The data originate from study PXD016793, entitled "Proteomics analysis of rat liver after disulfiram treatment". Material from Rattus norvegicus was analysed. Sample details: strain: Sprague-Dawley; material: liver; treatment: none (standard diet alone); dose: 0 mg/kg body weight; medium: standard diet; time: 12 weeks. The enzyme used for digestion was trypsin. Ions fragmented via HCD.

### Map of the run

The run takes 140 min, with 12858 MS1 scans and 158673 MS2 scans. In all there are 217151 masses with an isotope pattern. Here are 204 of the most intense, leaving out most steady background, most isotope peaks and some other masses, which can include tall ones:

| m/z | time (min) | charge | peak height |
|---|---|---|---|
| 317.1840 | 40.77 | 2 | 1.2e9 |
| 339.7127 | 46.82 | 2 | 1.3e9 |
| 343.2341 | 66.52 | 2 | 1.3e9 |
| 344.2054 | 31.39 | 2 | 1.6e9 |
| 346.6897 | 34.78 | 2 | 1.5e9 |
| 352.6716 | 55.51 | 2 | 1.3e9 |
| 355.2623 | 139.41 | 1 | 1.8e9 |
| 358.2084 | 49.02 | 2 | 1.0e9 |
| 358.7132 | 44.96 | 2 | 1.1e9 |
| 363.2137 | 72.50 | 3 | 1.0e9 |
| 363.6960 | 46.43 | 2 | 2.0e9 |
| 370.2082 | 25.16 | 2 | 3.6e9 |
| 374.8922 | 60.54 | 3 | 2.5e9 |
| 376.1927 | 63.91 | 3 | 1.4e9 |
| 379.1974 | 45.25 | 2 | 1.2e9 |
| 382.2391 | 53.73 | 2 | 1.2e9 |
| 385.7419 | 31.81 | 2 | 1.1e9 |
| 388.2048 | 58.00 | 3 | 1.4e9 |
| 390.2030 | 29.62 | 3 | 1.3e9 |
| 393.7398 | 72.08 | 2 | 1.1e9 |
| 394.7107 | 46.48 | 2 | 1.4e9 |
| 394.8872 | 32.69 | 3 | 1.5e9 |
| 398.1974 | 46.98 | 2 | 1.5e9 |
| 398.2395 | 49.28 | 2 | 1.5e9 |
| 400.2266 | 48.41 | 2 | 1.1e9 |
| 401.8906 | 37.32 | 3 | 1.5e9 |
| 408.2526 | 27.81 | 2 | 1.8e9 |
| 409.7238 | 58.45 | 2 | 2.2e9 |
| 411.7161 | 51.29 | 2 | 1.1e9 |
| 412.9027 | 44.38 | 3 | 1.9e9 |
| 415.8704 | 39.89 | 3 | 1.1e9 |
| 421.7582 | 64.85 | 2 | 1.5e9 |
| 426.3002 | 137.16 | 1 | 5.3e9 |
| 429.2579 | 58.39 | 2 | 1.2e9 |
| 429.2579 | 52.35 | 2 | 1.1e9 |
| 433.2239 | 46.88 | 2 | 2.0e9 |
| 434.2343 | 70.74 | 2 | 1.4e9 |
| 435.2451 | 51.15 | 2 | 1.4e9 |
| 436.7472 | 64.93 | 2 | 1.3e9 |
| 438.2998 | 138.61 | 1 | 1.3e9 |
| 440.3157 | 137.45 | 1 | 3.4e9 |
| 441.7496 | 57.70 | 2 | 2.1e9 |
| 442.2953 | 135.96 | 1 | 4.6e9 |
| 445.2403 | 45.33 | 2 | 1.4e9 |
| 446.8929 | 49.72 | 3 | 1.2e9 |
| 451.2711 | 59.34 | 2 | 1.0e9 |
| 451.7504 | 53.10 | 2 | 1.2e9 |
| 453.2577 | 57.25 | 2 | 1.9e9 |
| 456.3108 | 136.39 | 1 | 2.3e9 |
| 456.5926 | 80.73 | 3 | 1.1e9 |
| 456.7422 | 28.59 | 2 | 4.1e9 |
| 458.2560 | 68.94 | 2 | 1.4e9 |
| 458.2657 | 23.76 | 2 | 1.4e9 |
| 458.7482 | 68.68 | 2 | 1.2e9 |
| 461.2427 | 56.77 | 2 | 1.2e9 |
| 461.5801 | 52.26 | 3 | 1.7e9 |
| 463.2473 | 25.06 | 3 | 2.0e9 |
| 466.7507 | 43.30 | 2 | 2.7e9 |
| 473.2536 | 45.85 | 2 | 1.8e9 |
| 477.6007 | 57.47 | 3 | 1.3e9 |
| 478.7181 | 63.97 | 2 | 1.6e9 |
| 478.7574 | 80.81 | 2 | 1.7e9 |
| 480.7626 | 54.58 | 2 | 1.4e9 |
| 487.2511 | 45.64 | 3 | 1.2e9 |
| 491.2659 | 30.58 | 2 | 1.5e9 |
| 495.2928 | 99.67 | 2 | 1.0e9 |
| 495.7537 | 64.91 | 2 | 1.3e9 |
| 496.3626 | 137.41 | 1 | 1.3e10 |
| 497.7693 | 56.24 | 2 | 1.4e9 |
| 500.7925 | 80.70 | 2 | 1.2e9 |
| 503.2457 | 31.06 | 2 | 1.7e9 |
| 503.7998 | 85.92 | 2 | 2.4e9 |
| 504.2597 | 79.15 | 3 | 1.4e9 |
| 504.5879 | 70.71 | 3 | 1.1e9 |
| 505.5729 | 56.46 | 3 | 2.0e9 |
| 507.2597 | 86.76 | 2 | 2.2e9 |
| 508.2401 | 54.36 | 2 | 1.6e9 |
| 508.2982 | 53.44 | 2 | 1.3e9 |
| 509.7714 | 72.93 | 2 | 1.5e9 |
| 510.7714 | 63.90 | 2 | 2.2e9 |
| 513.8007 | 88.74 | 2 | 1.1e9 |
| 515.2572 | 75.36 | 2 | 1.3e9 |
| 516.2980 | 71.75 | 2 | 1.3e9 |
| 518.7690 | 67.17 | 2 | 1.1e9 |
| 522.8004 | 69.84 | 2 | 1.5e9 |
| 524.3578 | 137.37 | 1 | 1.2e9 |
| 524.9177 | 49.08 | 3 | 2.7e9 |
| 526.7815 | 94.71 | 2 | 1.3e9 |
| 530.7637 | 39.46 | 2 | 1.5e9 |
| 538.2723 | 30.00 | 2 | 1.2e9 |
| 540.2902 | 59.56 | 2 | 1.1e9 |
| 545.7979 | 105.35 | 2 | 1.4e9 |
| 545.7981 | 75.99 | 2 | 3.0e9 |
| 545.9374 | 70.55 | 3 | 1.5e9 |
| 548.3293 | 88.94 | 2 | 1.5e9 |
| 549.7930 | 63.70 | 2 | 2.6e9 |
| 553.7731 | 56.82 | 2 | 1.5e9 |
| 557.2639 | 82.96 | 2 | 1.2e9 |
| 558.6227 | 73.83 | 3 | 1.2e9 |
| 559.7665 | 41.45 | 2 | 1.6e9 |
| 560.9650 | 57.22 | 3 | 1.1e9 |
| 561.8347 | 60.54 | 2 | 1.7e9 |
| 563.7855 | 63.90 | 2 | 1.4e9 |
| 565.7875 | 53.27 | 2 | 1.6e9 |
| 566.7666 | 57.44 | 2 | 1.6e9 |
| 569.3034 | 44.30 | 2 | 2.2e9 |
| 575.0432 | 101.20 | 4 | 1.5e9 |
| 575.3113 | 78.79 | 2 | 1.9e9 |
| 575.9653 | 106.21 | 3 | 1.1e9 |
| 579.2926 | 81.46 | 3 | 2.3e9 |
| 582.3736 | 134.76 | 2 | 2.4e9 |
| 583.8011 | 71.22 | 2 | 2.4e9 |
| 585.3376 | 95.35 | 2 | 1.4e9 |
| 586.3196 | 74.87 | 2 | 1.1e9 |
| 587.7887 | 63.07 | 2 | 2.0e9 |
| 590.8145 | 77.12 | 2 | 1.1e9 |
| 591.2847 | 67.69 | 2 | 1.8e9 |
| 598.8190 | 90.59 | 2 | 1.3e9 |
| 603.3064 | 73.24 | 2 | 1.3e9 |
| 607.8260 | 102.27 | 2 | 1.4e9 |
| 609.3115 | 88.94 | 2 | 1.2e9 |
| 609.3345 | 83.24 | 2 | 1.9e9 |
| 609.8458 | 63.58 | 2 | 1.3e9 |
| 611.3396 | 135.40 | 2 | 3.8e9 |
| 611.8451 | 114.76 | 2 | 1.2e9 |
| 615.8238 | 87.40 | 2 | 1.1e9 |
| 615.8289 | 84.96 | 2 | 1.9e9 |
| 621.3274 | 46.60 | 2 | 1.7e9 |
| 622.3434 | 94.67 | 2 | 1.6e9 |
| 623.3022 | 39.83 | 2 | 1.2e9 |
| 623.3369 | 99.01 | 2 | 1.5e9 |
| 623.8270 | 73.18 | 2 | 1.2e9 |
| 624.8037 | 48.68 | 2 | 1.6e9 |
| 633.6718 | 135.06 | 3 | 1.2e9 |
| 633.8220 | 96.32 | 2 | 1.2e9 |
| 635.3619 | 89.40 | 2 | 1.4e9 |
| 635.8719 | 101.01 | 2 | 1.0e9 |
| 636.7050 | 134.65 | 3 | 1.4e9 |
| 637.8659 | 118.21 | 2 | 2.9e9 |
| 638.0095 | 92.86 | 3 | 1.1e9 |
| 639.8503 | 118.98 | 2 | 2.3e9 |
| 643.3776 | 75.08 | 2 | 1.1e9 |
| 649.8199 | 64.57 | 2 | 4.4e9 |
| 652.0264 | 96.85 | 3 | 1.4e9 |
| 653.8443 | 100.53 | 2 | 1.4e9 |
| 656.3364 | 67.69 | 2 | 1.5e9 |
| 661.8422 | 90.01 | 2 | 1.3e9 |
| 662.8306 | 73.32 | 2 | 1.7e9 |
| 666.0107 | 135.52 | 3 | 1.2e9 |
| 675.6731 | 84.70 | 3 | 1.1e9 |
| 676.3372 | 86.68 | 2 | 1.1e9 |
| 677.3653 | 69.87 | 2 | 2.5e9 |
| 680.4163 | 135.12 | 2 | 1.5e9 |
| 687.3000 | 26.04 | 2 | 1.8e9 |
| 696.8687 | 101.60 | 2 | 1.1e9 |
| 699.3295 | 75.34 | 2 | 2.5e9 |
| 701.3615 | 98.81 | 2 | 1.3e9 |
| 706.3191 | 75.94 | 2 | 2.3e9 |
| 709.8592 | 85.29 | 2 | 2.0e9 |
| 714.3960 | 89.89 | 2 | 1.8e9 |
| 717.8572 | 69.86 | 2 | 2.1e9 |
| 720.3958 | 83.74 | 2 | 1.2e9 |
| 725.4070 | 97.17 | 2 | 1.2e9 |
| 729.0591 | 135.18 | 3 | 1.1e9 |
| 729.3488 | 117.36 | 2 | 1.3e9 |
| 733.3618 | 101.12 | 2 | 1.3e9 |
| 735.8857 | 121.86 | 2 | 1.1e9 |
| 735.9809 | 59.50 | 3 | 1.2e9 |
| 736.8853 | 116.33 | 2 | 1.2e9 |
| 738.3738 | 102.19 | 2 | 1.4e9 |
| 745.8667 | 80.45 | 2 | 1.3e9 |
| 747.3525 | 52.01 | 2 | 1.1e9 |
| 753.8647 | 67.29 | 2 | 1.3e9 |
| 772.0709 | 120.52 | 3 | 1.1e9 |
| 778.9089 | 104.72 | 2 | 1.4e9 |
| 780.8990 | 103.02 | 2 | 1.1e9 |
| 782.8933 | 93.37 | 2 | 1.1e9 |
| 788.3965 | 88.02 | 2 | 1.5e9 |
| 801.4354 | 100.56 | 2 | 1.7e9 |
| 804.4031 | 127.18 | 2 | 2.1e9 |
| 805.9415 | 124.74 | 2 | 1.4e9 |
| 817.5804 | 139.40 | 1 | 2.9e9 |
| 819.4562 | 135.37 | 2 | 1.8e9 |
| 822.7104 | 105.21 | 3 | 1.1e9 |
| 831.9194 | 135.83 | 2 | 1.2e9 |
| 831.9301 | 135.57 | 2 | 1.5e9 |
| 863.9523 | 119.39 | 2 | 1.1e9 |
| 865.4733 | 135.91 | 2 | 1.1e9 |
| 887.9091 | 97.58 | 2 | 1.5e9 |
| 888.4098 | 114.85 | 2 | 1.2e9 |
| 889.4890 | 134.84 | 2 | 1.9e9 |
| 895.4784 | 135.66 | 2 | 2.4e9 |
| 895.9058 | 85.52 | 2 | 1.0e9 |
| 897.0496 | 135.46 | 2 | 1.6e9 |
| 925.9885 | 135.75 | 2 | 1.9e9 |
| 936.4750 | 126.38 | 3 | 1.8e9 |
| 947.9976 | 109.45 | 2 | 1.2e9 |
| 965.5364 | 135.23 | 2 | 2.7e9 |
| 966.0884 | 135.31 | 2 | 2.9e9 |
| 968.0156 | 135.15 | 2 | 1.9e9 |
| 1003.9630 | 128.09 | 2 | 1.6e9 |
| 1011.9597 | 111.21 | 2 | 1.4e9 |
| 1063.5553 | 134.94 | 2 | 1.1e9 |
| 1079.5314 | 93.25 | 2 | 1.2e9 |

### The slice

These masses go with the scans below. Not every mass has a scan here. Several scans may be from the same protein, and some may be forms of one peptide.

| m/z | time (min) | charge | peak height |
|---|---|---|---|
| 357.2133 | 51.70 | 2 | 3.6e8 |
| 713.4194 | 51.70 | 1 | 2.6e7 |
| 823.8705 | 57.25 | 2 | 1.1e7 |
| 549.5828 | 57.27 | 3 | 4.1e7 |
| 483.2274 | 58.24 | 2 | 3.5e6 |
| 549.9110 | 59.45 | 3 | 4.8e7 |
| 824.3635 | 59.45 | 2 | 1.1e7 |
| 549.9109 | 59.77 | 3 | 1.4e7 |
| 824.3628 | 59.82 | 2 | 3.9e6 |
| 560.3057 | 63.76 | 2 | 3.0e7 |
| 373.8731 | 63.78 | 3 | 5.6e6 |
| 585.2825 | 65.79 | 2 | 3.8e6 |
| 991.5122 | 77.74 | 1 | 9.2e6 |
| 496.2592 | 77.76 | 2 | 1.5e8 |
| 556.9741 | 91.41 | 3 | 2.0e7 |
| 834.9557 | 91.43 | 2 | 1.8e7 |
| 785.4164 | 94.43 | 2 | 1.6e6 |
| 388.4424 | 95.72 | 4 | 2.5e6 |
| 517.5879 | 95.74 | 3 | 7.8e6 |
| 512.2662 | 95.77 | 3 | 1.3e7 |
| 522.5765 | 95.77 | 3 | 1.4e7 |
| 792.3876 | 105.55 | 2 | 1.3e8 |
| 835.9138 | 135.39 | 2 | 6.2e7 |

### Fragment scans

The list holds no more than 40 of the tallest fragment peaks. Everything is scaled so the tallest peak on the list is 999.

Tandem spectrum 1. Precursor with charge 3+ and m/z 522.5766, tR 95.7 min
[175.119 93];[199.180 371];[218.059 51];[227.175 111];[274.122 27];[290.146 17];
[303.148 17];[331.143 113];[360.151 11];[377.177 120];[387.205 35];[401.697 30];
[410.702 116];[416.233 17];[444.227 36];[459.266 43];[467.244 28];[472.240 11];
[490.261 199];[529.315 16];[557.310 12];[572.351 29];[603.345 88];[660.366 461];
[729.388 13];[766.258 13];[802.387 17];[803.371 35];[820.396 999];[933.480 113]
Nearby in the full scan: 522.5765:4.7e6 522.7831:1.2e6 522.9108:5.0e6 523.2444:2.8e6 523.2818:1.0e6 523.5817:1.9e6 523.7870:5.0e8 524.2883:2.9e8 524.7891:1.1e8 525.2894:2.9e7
Fragment matches: 175.119 [y1] | 290.146 [y2] | 377.177 [y3] | 490.261 [y4] | 360.151 [y3-NH3]
Proposed sequence: SVC[Carbamidomethyl]EGC[Carbamidomethyl]QRVISDR
P(correct): 0.80

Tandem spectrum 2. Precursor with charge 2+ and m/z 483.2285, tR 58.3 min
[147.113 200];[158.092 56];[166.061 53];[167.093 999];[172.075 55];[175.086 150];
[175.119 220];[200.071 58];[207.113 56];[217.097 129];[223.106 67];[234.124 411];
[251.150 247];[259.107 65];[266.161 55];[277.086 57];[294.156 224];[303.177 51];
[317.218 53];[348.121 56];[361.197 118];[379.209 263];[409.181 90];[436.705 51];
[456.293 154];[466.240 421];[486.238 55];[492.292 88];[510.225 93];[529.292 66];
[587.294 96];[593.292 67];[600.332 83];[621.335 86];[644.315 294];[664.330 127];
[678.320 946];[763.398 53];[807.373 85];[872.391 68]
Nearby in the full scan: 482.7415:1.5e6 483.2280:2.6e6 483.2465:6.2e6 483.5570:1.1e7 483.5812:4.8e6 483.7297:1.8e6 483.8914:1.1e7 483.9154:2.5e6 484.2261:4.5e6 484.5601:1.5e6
Fragment matches: 175.119 [y1] | 361.197 [y2] | 587.294 [y4] | 644.315 [y5] | 807.373 [y6] | 158.092 [y1-NH3]
Proposed sequence: ASYGPEWR
P(correct): 0.99
Protein: Cytochrome P450 2D10 (Cyp2d10, P12939) (or a close relative)

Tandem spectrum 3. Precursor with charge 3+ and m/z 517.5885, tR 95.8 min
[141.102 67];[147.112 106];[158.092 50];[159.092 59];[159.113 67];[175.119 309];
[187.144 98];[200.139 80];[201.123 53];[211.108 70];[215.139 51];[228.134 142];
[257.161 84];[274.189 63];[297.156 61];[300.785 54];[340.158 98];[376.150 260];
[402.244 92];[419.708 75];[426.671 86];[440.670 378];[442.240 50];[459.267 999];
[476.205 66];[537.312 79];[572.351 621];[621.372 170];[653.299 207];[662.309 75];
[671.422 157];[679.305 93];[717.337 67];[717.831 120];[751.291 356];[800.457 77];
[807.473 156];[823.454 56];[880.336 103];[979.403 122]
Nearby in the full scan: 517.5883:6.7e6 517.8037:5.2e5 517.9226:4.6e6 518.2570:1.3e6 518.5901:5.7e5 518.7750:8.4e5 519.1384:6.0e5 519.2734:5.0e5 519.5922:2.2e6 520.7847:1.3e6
Fragment matches: 175.119 [y1] | 274.189 [y2] | 402.244 [y3] | 459.267 [y4] | 572.351 [y5] | 671.422 [y6] | 800.457 [y7] | 662.309 [y11 2+] | 228.134 [b2] | 751.291 [b6] | 880.336 [b7] | 979.403 [b8] | 158.092 [y1-NH3] | 257.161 [y2-NH3] | 442.240 [y4-NH3] | 653.299 [y11-H2O 2+] | 717.337 [y12-H2O 2+] | 717.831 [y12-NH3 2+] | 211.108 [b2-NH3] | 200.139 [a2]
Proposed sequence: VQQEIDEVIGQVR with a calcium ion in place of two protons (+37.947 Da) (unlocalised)
P(correct): 0.90
Protein: Cytochrome P450 2D10 (Cyp2d10, P12939) (or a close relative)

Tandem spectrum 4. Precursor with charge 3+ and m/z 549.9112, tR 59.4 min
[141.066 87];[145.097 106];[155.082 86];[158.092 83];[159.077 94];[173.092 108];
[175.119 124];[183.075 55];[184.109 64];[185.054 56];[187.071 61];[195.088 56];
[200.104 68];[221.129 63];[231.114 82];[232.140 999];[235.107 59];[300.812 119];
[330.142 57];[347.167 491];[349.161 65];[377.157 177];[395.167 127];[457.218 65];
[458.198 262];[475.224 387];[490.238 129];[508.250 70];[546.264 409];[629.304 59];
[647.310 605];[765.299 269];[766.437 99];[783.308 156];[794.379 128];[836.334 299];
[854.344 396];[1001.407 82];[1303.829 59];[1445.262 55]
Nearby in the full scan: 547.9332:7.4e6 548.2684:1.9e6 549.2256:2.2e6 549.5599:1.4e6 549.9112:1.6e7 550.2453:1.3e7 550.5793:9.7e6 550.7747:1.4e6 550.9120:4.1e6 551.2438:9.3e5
Fragment matches: 175.119 [y1] | 232.140 [y2] | 347.167 [y3] | 475.224 [y4] | 546.264 [y5] | 647.310 [y6] | 794.379 [y7] | 395.167 [b4] | 508.250 [b5] | 783.308 [b7] | 854.344 [b8] | 1001.407 [b9] | 158.092 [y1-NH3] | 330.142 [y3-NH3] | 457.218 [y4-H2O] | 458.198 [y4-NH3] | 629.304 [y6-H2O] | 183.075 [b2-H2O] | 377.157 [b4-H2O] | 490.238 [b5-H2O] | 765.299 [b7-H2O] | 836.334 [b8-H2O] | 173.092 [a2] | 159.077 [int. DA-CO] | 187.071 [int. DA] | 195.088 [int. GH] | 200.104 [int. AQ]
Proposed sequence: EAGHLC[Carbamidomethyl]DAFTAQN[Deamidated]GR
P(correct): 0.99
Protein: Cytochrome P450 2D10 (Cyp2d10, P12939)

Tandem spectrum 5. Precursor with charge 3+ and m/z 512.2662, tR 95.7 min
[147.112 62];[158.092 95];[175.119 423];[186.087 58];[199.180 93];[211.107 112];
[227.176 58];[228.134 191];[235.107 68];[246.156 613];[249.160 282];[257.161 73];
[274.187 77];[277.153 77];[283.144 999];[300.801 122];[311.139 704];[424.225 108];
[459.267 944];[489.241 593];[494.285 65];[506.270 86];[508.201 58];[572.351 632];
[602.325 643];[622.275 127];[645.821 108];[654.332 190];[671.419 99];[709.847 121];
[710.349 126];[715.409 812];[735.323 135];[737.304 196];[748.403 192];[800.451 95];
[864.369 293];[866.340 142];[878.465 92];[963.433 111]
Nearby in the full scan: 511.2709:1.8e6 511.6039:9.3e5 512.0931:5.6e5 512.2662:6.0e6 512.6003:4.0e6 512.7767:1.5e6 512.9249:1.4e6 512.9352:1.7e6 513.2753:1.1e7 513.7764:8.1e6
Compared with scan 3, this peptide measures about 15.97 Da lighter. The peaks in common include that scan's b2, y1, y2, y4, y5 and y6. Shifted by that mass, divided by the ion's charge: scan 3's b6 to 735.323, b7 to 864.369, b8 to 963.433, y11 2+ to 654.332.
Fragment matches: 175.119 [y1] | 274.187 [y2] | 459.267 [y4] | 572.351 [y5] | 671.419 [y6] | 654.332 [y11 2+] | 228.134 [b2] | 735.323 [b6] | 864.369 [b7] | 963.433 [b8] | 158.092 [y1-NH3] | 257.161 [y2-NH3] | 645.821 [y11-NH3 2+] | 709.847 [y12-NH3 2+] | 211.107 [b2-NH3] | 508.201 [int. QE[Cation:Na]ID] | 710.349 [y12-NH3 2+ isotope]
Proposed sequence: VQQEIDEVIGQVR + a sodium ion in place of a proton (+21.982 Da) (site open)
P(correct): 0.90
Protein: Cytochrome P450 2D10 (Cyp2d10, P12939) (or a close relative)

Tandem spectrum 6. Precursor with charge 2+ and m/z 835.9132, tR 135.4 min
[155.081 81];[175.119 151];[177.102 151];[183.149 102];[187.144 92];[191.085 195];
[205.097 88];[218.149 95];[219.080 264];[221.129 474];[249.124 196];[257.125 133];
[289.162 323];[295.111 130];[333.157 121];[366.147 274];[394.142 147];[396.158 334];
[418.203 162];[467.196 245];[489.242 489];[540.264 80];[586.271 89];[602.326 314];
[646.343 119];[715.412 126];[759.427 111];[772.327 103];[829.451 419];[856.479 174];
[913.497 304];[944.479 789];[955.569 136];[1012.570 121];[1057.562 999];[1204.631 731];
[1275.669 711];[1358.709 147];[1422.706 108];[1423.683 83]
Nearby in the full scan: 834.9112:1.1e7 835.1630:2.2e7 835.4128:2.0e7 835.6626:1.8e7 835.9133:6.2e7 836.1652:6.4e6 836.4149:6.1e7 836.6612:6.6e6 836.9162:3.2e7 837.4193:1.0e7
Fragment matches: 175.119 [y1] | 289.162 [y2] | 418.203 [y3] | 489.242 [y4] | 602.326 [y5] | 715.412 [y6] | 829.451 [y7] | 944.479 [y8] | 1057.562 [y9] | 1204.631 [y10] | 1275.669 [y11] | 1422.706 [y12] | 249.124 [b2] | 396.158 [b3] | 467.196 [b4] | 1358.709 [y12-CH4SO] | 221.129 [a2] | 191.085 [int. M[Oxidation]A-CO] | 219.080 [int. M[Oxidation]A] | 295.111 [int. FM[Oxidation]] | 366.147 [int. FM[Oxidation]A]
Proposed sequence: TFM[Oxidation]AFLDNLLAENR
P(correct): 0.99
Protein: Cytochrome P450 2D10 (Cyp2d10, P12939)

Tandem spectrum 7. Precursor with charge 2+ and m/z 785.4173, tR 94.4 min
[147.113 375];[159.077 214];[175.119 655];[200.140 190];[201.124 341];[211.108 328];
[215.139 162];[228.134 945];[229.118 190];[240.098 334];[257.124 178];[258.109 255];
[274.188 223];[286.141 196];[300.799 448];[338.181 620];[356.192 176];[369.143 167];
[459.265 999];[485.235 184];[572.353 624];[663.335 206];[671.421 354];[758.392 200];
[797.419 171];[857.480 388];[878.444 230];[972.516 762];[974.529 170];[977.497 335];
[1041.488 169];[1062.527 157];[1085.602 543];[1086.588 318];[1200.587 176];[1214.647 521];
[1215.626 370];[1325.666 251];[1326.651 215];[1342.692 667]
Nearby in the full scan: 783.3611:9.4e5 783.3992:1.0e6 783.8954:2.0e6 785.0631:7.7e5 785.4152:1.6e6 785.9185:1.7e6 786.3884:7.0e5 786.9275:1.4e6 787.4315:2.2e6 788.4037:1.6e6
Compared with scan 3, the neutral mass is about 19.08 Da heavier. Shared peaks include scan 3's b2, y1, y2, y4, y5 and y6.
Fragment matches: 175.119 [y1] | 274.188 [y2] | 459.265 [y4] | 572.353 [y5] | 671.421 [y6] | 857.480 [y7] | 972.516 [y8] | 1085.602 [y9] | 1214.647 [y10] | 1342.692 [y11] | 228.134 [b2] | 356.192 [b3] | 485.235 [b4] | 1325.666 [y11-NH3] | 663.335 [y11-NH3 2+] | 211.108 [b2-NH3] | 338.181 [b3-H2O] | 200.140 [a2] | 201.124 [int. ID-CO] | 229.118 [int. ID] | 240.098 [int. QE-H2O] | 257.124 [int. QQ] | 258.109 [int. QE] | 286.141 [int. E[Carbamidomethyl]V]
Proposed sequence: VQQEIDE[Carbamidomethyl]VIGQVR
P(correct): 0.75
Protein: Cytochrome P450 2D10 (Cyp2d10, P12939) (or a close relative), if the peptide is right

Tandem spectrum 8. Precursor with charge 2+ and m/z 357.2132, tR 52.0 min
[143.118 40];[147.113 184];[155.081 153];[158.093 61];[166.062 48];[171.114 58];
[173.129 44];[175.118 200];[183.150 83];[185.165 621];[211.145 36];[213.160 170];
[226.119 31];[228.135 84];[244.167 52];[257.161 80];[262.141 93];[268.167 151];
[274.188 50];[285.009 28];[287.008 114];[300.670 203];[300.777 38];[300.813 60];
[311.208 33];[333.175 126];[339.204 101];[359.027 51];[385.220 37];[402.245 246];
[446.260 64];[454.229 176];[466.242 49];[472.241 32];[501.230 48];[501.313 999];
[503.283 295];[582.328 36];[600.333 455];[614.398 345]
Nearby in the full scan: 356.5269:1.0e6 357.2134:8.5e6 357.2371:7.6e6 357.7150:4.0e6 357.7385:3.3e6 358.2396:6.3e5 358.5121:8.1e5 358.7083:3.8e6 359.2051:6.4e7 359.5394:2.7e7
Fragment matches: 147.113 [y1] | 262.141 [y2] | 333.175 [y3] | 446.260 [y4] | 503.283 [y5] | 600.333 [y6] | 300.670 [y6 2+] | 211.145 [b2] | 268.167 [b3] | 582.328 [y6-H2O] | 183.150 [a2] | 339.204 [int. PGLA] | 454.229 [int. PGLAD]
Proposed sequence: IPGLADK
P(correct): 0.98
Protein: Cytochrome P450 2D10 (Cyp2d10, P12939) (or a close relative)

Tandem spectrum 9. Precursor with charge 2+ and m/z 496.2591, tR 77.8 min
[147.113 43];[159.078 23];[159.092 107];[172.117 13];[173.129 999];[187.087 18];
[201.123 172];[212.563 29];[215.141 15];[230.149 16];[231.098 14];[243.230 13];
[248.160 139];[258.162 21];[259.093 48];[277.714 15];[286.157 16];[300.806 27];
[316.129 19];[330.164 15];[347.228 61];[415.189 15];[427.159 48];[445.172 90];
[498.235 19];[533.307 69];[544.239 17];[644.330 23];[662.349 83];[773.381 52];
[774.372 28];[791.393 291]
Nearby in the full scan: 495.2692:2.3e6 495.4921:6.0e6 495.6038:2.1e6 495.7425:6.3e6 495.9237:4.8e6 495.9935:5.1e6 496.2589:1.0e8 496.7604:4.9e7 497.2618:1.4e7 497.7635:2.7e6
Fragment matches: 147.113 [y1] | 248.160 [y2] | 347.228 [y3] | 533.307 [y4] | 662.349 [y5] | 791.393 [y6] | 201.123 [b2] | 330.164 [b3] | 230.149 [y2-H2O] | 773.381 [y6-H2O] | 774.372 [y6-NH3] | 173.129 [a2] | 231.098 [int. EE-CO] | 258.162 [int. WV-CO] | 259.093 [int. EE] | 286.157 [int. WV] | 316.129 [int. EW] | 427.159 [int. EEW-H2O] | 445.172 [int. EEW] | 544.239 [int. EEWV] | 159.092 [imm W]
Proposed sequence: SLEEWVTK
P(correct): 0.99
Protein: Cytochrome P450 2D10 (Cyp2d10, P12939) (or a close relative)

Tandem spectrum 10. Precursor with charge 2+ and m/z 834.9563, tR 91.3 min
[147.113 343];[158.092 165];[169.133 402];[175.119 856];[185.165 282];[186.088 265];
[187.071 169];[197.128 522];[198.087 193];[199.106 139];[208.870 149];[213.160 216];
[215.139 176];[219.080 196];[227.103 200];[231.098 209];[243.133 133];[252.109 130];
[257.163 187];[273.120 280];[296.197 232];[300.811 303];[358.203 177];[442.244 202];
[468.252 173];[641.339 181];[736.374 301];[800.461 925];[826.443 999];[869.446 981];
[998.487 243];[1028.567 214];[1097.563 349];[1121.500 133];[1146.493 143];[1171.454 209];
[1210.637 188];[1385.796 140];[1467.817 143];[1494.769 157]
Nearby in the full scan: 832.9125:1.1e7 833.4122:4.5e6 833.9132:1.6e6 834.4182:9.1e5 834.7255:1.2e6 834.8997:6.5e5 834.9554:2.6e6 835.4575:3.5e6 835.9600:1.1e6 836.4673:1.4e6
Relative to scan 3, this peptide measures about 118.15 Da heavier. Recurring here: scan 3's y1 and y7. Moved by the same mass: scan 3's b6 to 869.446 (b7 here), b7 to 998.487 (b8 here), b8 to 1097.563 (b9 here).
Fragment matches: 175.119 [y1] | 800.461 [y7] | 1028.567 [y9] | 641.339 [b5] | 869.446 [b7] | 998.487 [b8] | 1097.563 [b9] | 1210.637 [b10] | 1494.769 [b13] | 158.092 [y1-NH3] | 257.163 [y2-NH3] | 442.244 [y4-NH3] | 826.443 [prec-NH3 2+] | 185.165 [int. VI-CO] | 186.088 [int. GQ] | 213.160 [int. VI] | 215.139 [int. EI-CO] | 243.133 [int. EI]
Proposed sequence: RVQQEIDEVIGQVR
P(correct): 0.90
Protein: Cytochrome P450 2D10 (Cyp2d10, P12939) (or a close relative)

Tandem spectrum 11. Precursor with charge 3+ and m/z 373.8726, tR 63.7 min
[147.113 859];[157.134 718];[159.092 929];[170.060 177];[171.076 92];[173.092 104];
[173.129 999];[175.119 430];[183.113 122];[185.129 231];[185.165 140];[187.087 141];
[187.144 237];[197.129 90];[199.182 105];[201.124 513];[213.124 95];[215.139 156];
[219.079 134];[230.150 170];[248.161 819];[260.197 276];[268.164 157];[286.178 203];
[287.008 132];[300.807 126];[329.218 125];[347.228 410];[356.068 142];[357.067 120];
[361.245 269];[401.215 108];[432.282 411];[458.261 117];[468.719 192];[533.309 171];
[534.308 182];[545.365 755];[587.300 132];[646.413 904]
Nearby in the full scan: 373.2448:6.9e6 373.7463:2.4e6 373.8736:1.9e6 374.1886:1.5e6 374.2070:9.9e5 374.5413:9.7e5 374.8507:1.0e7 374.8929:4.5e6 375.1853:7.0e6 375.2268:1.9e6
Relative to scan 9, this peptide measures about 128.09 Da heavier. The peaks in common include that scan's y1, y2, y3 and y4. Moved by the same mass: scan 9's b2 to 329.218 (b3 here), b3 to 458.261 (b4 here).
Fragment matches: 147.113 [y1] | 248.161 [y2] | 347.228 [y3] | 533.309 [y4] | 329.218 [b3] | 458.261 [b4] | 587.300 [b5] | 230.150 [y2-H2O] | 159.092 [imm W]
Proposed sequence: KSLEEWVTK
P(correct): 0.99
Protein: Cytochrome P450 2D10 (Cyp2d10, P12939) (or a close relative)

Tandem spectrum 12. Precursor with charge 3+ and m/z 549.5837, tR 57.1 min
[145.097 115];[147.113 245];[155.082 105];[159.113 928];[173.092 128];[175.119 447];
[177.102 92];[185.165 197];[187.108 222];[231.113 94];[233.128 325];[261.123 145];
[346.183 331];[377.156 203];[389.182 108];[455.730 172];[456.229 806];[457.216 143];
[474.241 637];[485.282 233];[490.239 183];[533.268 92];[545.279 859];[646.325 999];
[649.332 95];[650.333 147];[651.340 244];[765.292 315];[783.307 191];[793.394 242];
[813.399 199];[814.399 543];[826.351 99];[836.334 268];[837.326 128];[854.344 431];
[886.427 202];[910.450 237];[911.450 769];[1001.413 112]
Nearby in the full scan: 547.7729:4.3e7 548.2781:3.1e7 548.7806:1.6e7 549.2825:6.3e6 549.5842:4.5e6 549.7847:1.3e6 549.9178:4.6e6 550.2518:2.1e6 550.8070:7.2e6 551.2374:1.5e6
Relative to scan 4, this peptide measures about 0.98 Da lighter. Recurring here: scan 4's b7, b8, b9 and y1. Moved by the same mass: that scan's y3 to 346.183, y4 to 474.241, y5 to 545.279, y6 to 646.325, y7 to 793.394.
Fragment matches: 175.119 [y1] | 346.183 [y3] | 474.241 [y4] | 545.279 [y5] | 646.325 [y6] | 793.394 [y7] | 783.307 [b7] | 854.344 [b8] | 1001.413 [b9] | 456.229 [y4-H2O] | 457.216 [y4-NH3] | 377.156 [b4-H2O] | 765.292 [b7-H2O] | 836.334 [b8-H2O] | 173.092 [a2] | 826.351 [a8]
Proposed sequence: EAGHLC[Carbamidomethyl]DAFTAQNGR
P(correct): 0.99
Protein: Cytochrome P450 2D10 (Cyp2d10, P12939)

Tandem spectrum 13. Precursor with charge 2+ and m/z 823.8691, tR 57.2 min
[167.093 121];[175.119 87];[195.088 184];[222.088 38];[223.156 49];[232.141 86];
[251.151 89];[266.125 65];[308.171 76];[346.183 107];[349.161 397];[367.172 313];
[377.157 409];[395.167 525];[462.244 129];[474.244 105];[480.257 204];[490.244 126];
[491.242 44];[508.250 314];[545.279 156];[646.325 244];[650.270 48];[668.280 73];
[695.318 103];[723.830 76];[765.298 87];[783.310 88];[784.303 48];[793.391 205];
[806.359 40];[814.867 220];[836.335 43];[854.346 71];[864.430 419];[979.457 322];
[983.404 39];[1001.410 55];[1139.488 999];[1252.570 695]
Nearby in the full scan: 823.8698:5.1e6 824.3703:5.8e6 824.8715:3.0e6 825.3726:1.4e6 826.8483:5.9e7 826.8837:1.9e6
The same neutral mass as scan 12, in a different charge state and at about the same time. Shared peaks include that scan's b8, b9, y1, y3, y4, y5, y6 and y7.
Fragment matches: 175.119 [y1] | 232.141 [y2] | 346.183 [y3] | 474.244 [y4] | 545.279 [y5] | 646.325 [y6] | 793.391 [y7] | 864.430 [y8] | 979.457 [y9] | 1139.488 [y10] | 1252.570 [y11] | 695.318 [y12 2+] | 723.830 [y13 2+] | 395.167 [b4] | 508.250 [b5] | 668.280 [b6] | 783.310 [b7] | 854.346 [b8] | 1001.410 [b9] | 377.157 [b4-H2O] | 490.244 [b5-H2O] | 650.270 [b6-H2O] | 765.298 [b7-H2O] | 836.335 [b8-H2O] | 983.404 [b9-H2O] | 367.172 [a4] | 480.257 [a5] | 814.867 [prec-H2O 2+] | 167.093 [int. GH-CO] | 195.088 [int. GH] | 223.156 [int. HL-CO] | 251.151 [int. HL] | 266.125 [int. AGH] | 308.171 [int. GHL]
Proposed sequence: EAGHLC[Carbamidomethyl]DAFTAQNGR
P(correct): 0.99
Protein: Cytochrome P450 2D10 (Cyp2d10, P12939)

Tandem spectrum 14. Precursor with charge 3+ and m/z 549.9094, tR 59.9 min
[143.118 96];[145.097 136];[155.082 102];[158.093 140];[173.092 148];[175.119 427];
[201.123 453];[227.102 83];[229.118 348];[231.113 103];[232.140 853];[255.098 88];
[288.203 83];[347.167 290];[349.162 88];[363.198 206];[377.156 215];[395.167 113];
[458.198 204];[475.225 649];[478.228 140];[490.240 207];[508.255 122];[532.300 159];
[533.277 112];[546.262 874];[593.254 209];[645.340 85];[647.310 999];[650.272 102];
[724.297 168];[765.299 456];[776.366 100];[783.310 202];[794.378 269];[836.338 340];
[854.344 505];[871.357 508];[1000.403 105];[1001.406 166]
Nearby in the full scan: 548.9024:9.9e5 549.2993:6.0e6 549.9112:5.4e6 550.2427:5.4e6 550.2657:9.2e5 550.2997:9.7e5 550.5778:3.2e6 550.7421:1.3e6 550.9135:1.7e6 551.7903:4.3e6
Same precursor as scan 4. The peaks in common include that scan's b9, y1, y2, y3, y4, y5, y6 and y7.
Fragment matches: 175.119 [y1] | 232.140 [y2] | 347.167 [y3] | 475.225 [y4] | 546.262 [y5] | 647.310 [y6] | 794.378 [y7] | 395.167 [b4] | 508.255 [b5] | 783.310 [b7] | 854.344 [b8] | 1001.406 [b9] | 158.093 [y1-NH3] | 458.198 [y4-NH3] | 776.366 [y7-H2O] | 377.156 [b4-H2O] | 490.240 [b5-H2O] | 650.272 [b6-H2O] | 765.299 [b7-H2O] | 836.338 [b8-H2O] | 173.092 [a2]
Proposed sequence: EAGHLC[Carbamidomethyl]DAFTAQN[Deamidated]GR
P(correct): 0.99
Protein: Cytochrome P450 2D10 (Cyp2d10, P12939)

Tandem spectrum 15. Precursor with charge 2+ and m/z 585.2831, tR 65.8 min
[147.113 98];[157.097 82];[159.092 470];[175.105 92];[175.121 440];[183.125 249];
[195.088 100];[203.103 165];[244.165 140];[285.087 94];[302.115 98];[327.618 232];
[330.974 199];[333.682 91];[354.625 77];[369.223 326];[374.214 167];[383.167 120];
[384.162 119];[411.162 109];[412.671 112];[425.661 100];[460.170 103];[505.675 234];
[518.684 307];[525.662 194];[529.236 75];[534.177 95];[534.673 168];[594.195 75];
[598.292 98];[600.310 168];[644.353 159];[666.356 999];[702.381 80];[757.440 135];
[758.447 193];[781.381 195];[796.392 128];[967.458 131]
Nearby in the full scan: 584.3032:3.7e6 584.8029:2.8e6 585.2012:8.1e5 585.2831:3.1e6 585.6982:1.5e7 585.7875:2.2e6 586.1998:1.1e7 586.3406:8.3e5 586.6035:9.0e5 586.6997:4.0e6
Fragment matches: 175.121 [y1] | 369.223 [y3] | 666.356 [y6] | 333.682 [y6 2+] | 781.381 [y7] | 967.458 [y8] | 203.103 [b2] | 175.105 [a2] | 302.115 [int. WD] | 159.092 [imm W]
Proposed sequence: TTWDPAQ[Deamidated]PPR
P(correct): 0.95
Protein: Cytochrome P450 2D10 (Cyp2d10, P12939) (or a close relative)

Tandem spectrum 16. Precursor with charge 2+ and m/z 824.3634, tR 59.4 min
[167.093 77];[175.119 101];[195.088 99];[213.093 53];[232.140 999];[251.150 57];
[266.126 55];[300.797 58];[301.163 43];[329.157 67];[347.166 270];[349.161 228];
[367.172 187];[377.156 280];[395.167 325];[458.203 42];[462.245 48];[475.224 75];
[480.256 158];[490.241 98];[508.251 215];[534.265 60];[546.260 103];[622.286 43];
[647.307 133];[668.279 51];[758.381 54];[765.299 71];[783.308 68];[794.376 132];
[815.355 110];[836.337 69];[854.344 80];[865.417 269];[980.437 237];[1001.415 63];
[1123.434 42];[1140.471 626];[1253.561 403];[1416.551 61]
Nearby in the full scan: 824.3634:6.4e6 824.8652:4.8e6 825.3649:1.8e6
The same neutral mass as scan 4, at another charge and at about the same time. Recurring here: that scan's b9, y1, y2, y3, y4, y5, y6 and y7.
Fragment matches: 175.119 [y1] | 232.140 [y2] | 347.166 [y3] | 475.224 [y4] | 546.260 [y5] | 647.307 [y6] | 794.376 [y7] | 865.417 [y8] | 980.437 [y9] | 1140.471 [y10] | 1253.561 [y11] | 395.167 [b4] | 508.251 [b5] | 668.279 [b6] | 783.308 [b7] | 854.344 [b8] | 1001.415 [b9] | 329.157 [y3-H2O] | 458.203 [y4-NH3] | 1123.434 [y10-NH3] | 377.156 [b4-H2O] | 490.241 [b5-H2O] | 765.299 [b7-H2O] | 836.337 [b8-H2O] | 367.172 [a4] | 480.256 [a5] | 815.355 [prec-H2O 2+] | 167.093 [int. GH-CO] | 195.088 [int. GH] | 251.150 [int. HL] | 266.126 [int. AGH]
Proposed sequence: EAGHLC[Carbamidomethyl]DAFTAQN[Deamidated]GR
P(correct): 0.99
Protein: Cytochrome P450 2D10 (Cyp2d10, P12939)

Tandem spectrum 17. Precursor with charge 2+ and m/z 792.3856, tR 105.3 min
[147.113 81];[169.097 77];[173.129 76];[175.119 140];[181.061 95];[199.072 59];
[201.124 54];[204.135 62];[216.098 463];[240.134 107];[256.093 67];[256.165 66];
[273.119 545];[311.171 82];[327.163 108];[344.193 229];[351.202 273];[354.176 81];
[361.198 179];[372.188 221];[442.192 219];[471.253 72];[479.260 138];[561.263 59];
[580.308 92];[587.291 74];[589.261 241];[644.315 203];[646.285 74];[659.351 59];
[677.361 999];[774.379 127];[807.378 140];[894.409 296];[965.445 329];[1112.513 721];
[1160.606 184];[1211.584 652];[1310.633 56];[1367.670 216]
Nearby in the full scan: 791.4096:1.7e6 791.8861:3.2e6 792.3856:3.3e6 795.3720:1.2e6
Fragment matches: 175.119 [y1] | 361.198 [y2] | 587.291 [y4] | 644.315 [y5] | 807.378 [y6] | 894.409 [y7] | 965.445 [y8] | 1112.513 [y9] | 1211.584 [y10] | 1367.670 [y12] | 216.098 [b2] | 273.119 [b3] | 372.188 [b4] | 471.253 [b5] | 199.072 [b2-NH3] | 256.093 [b3-NH3] | 354.176 [b4-H2O] | 344.193 [a4] | 256.165 [int. GVV]
Proposed sequence: SQGVVFASYGPEWR at M+1
P(correct): 0.99
Protein: Cytochrome P450 2D10 (Cyp2d10, P12939)

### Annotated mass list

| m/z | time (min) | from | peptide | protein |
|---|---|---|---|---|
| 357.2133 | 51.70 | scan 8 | IPGLADK | Cyp2d10 (or a close relative) |
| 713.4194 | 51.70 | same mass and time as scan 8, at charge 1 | IPGLADK | Cyp2d10 (or a close relative) |
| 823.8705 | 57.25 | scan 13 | EAGHLC[Carbamidomethyl]DAFTAQNGR | Cyp2d10 |
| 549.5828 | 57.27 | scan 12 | EAGHLC[Carbamidomethyl]DAFTAQNGR | Cyp2d10 |
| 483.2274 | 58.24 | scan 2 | ASYGPEWR | Cyp2d10 (or a close relative) |
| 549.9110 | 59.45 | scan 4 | EAGHLC[Carbamidomethyl]DAFTAQN[Deamidated]GR | Cyp2d10 |
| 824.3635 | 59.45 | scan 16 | EAGHLC[Carbamidomethyl]DAFTAQN[Deamidated]GR | Cyp2d10 |
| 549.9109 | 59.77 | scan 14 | EAGHLC[Carbamidomethyl]DAFTAQN[Deamidated]GR | Cyp2d10 |
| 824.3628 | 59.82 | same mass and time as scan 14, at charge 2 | EAGHLC[Carbamidomethyl]DAFTAQN[Deamidated]GR | Cyp2d10 |
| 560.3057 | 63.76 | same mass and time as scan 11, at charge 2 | KSLEEWVTK | Cyp2d10 (or a close relative) |
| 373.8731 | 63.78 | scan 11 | KSLEEWVTK | Cyp2d10 (or a close relative) |
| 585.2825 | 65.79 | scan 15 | TTWDPAQ[Deamidated]PPR | Cyp2d10 (or a close relative) |
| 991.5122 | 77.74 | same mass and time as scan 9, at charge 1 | SLEEWVTK | Cyp2d10 (or a close relative) |
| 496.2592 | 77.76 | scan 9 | SLEEWVTK | Cyp2d10 (or a close relative) |
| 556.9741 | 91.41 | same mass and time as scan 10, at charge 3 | RVQQEIDEVIGQVR | Cyp2d10 (or a close relative) |
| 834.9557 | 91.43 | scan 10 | RVQQEIDEVIGQVR | Cyp2d10 (or a close relative) |
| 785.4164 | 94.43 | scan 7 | VQQEIDE[Carbamidomethyl]VIGQVR (uncertain) | Cyp2d10 (or a close relative), if the peptide is right |
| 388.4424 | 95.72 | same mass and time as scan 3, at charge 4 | VQQEIDEVIGQVR with a calcium ion in place of two protons (+37.947 Da) (unlocalised) | Cyp2d10 (or a close relative) |
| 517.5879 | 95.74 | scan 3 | VQQEIDEVIGQVR plus a calcium ion in place of two protons (+37.947 Da), site not determined | Cyp2d10 (or a close relative) |
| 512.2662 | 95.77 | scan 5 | VQQEIDEVIGQVR, carrying a sodium ion in place of a proton (+21.982 Da) at an undetermined site | Cyp2d10 (or a close relative) |
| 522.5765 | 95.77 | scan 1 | SVC[Carbamidomethyl]EGC[Carbamidomethyl]QRVISDR (uncertain) | - |
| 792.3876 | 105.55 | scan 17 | SQGVVFASYGPEWR at M+1 | Cyp2d10 |
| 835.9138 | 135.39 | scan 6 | TFM[Oxidation]AFLDNLLAENR | Cyp2d10 |

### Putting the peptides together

- Scans 2, 3, 4, 5, 6, 8, 9, 10, 11, 12, 13, 14, 15, 16 and 17: 10 peptides of Cytochrome P450 2D10 (Cyp2d10, P12939). These scans cover residues 119-132, 150-173, 236-242, 249-272 and 333-346 of its 504 residues. 7 of the peptides could also come from a close relative. Scan 7 may belong here too.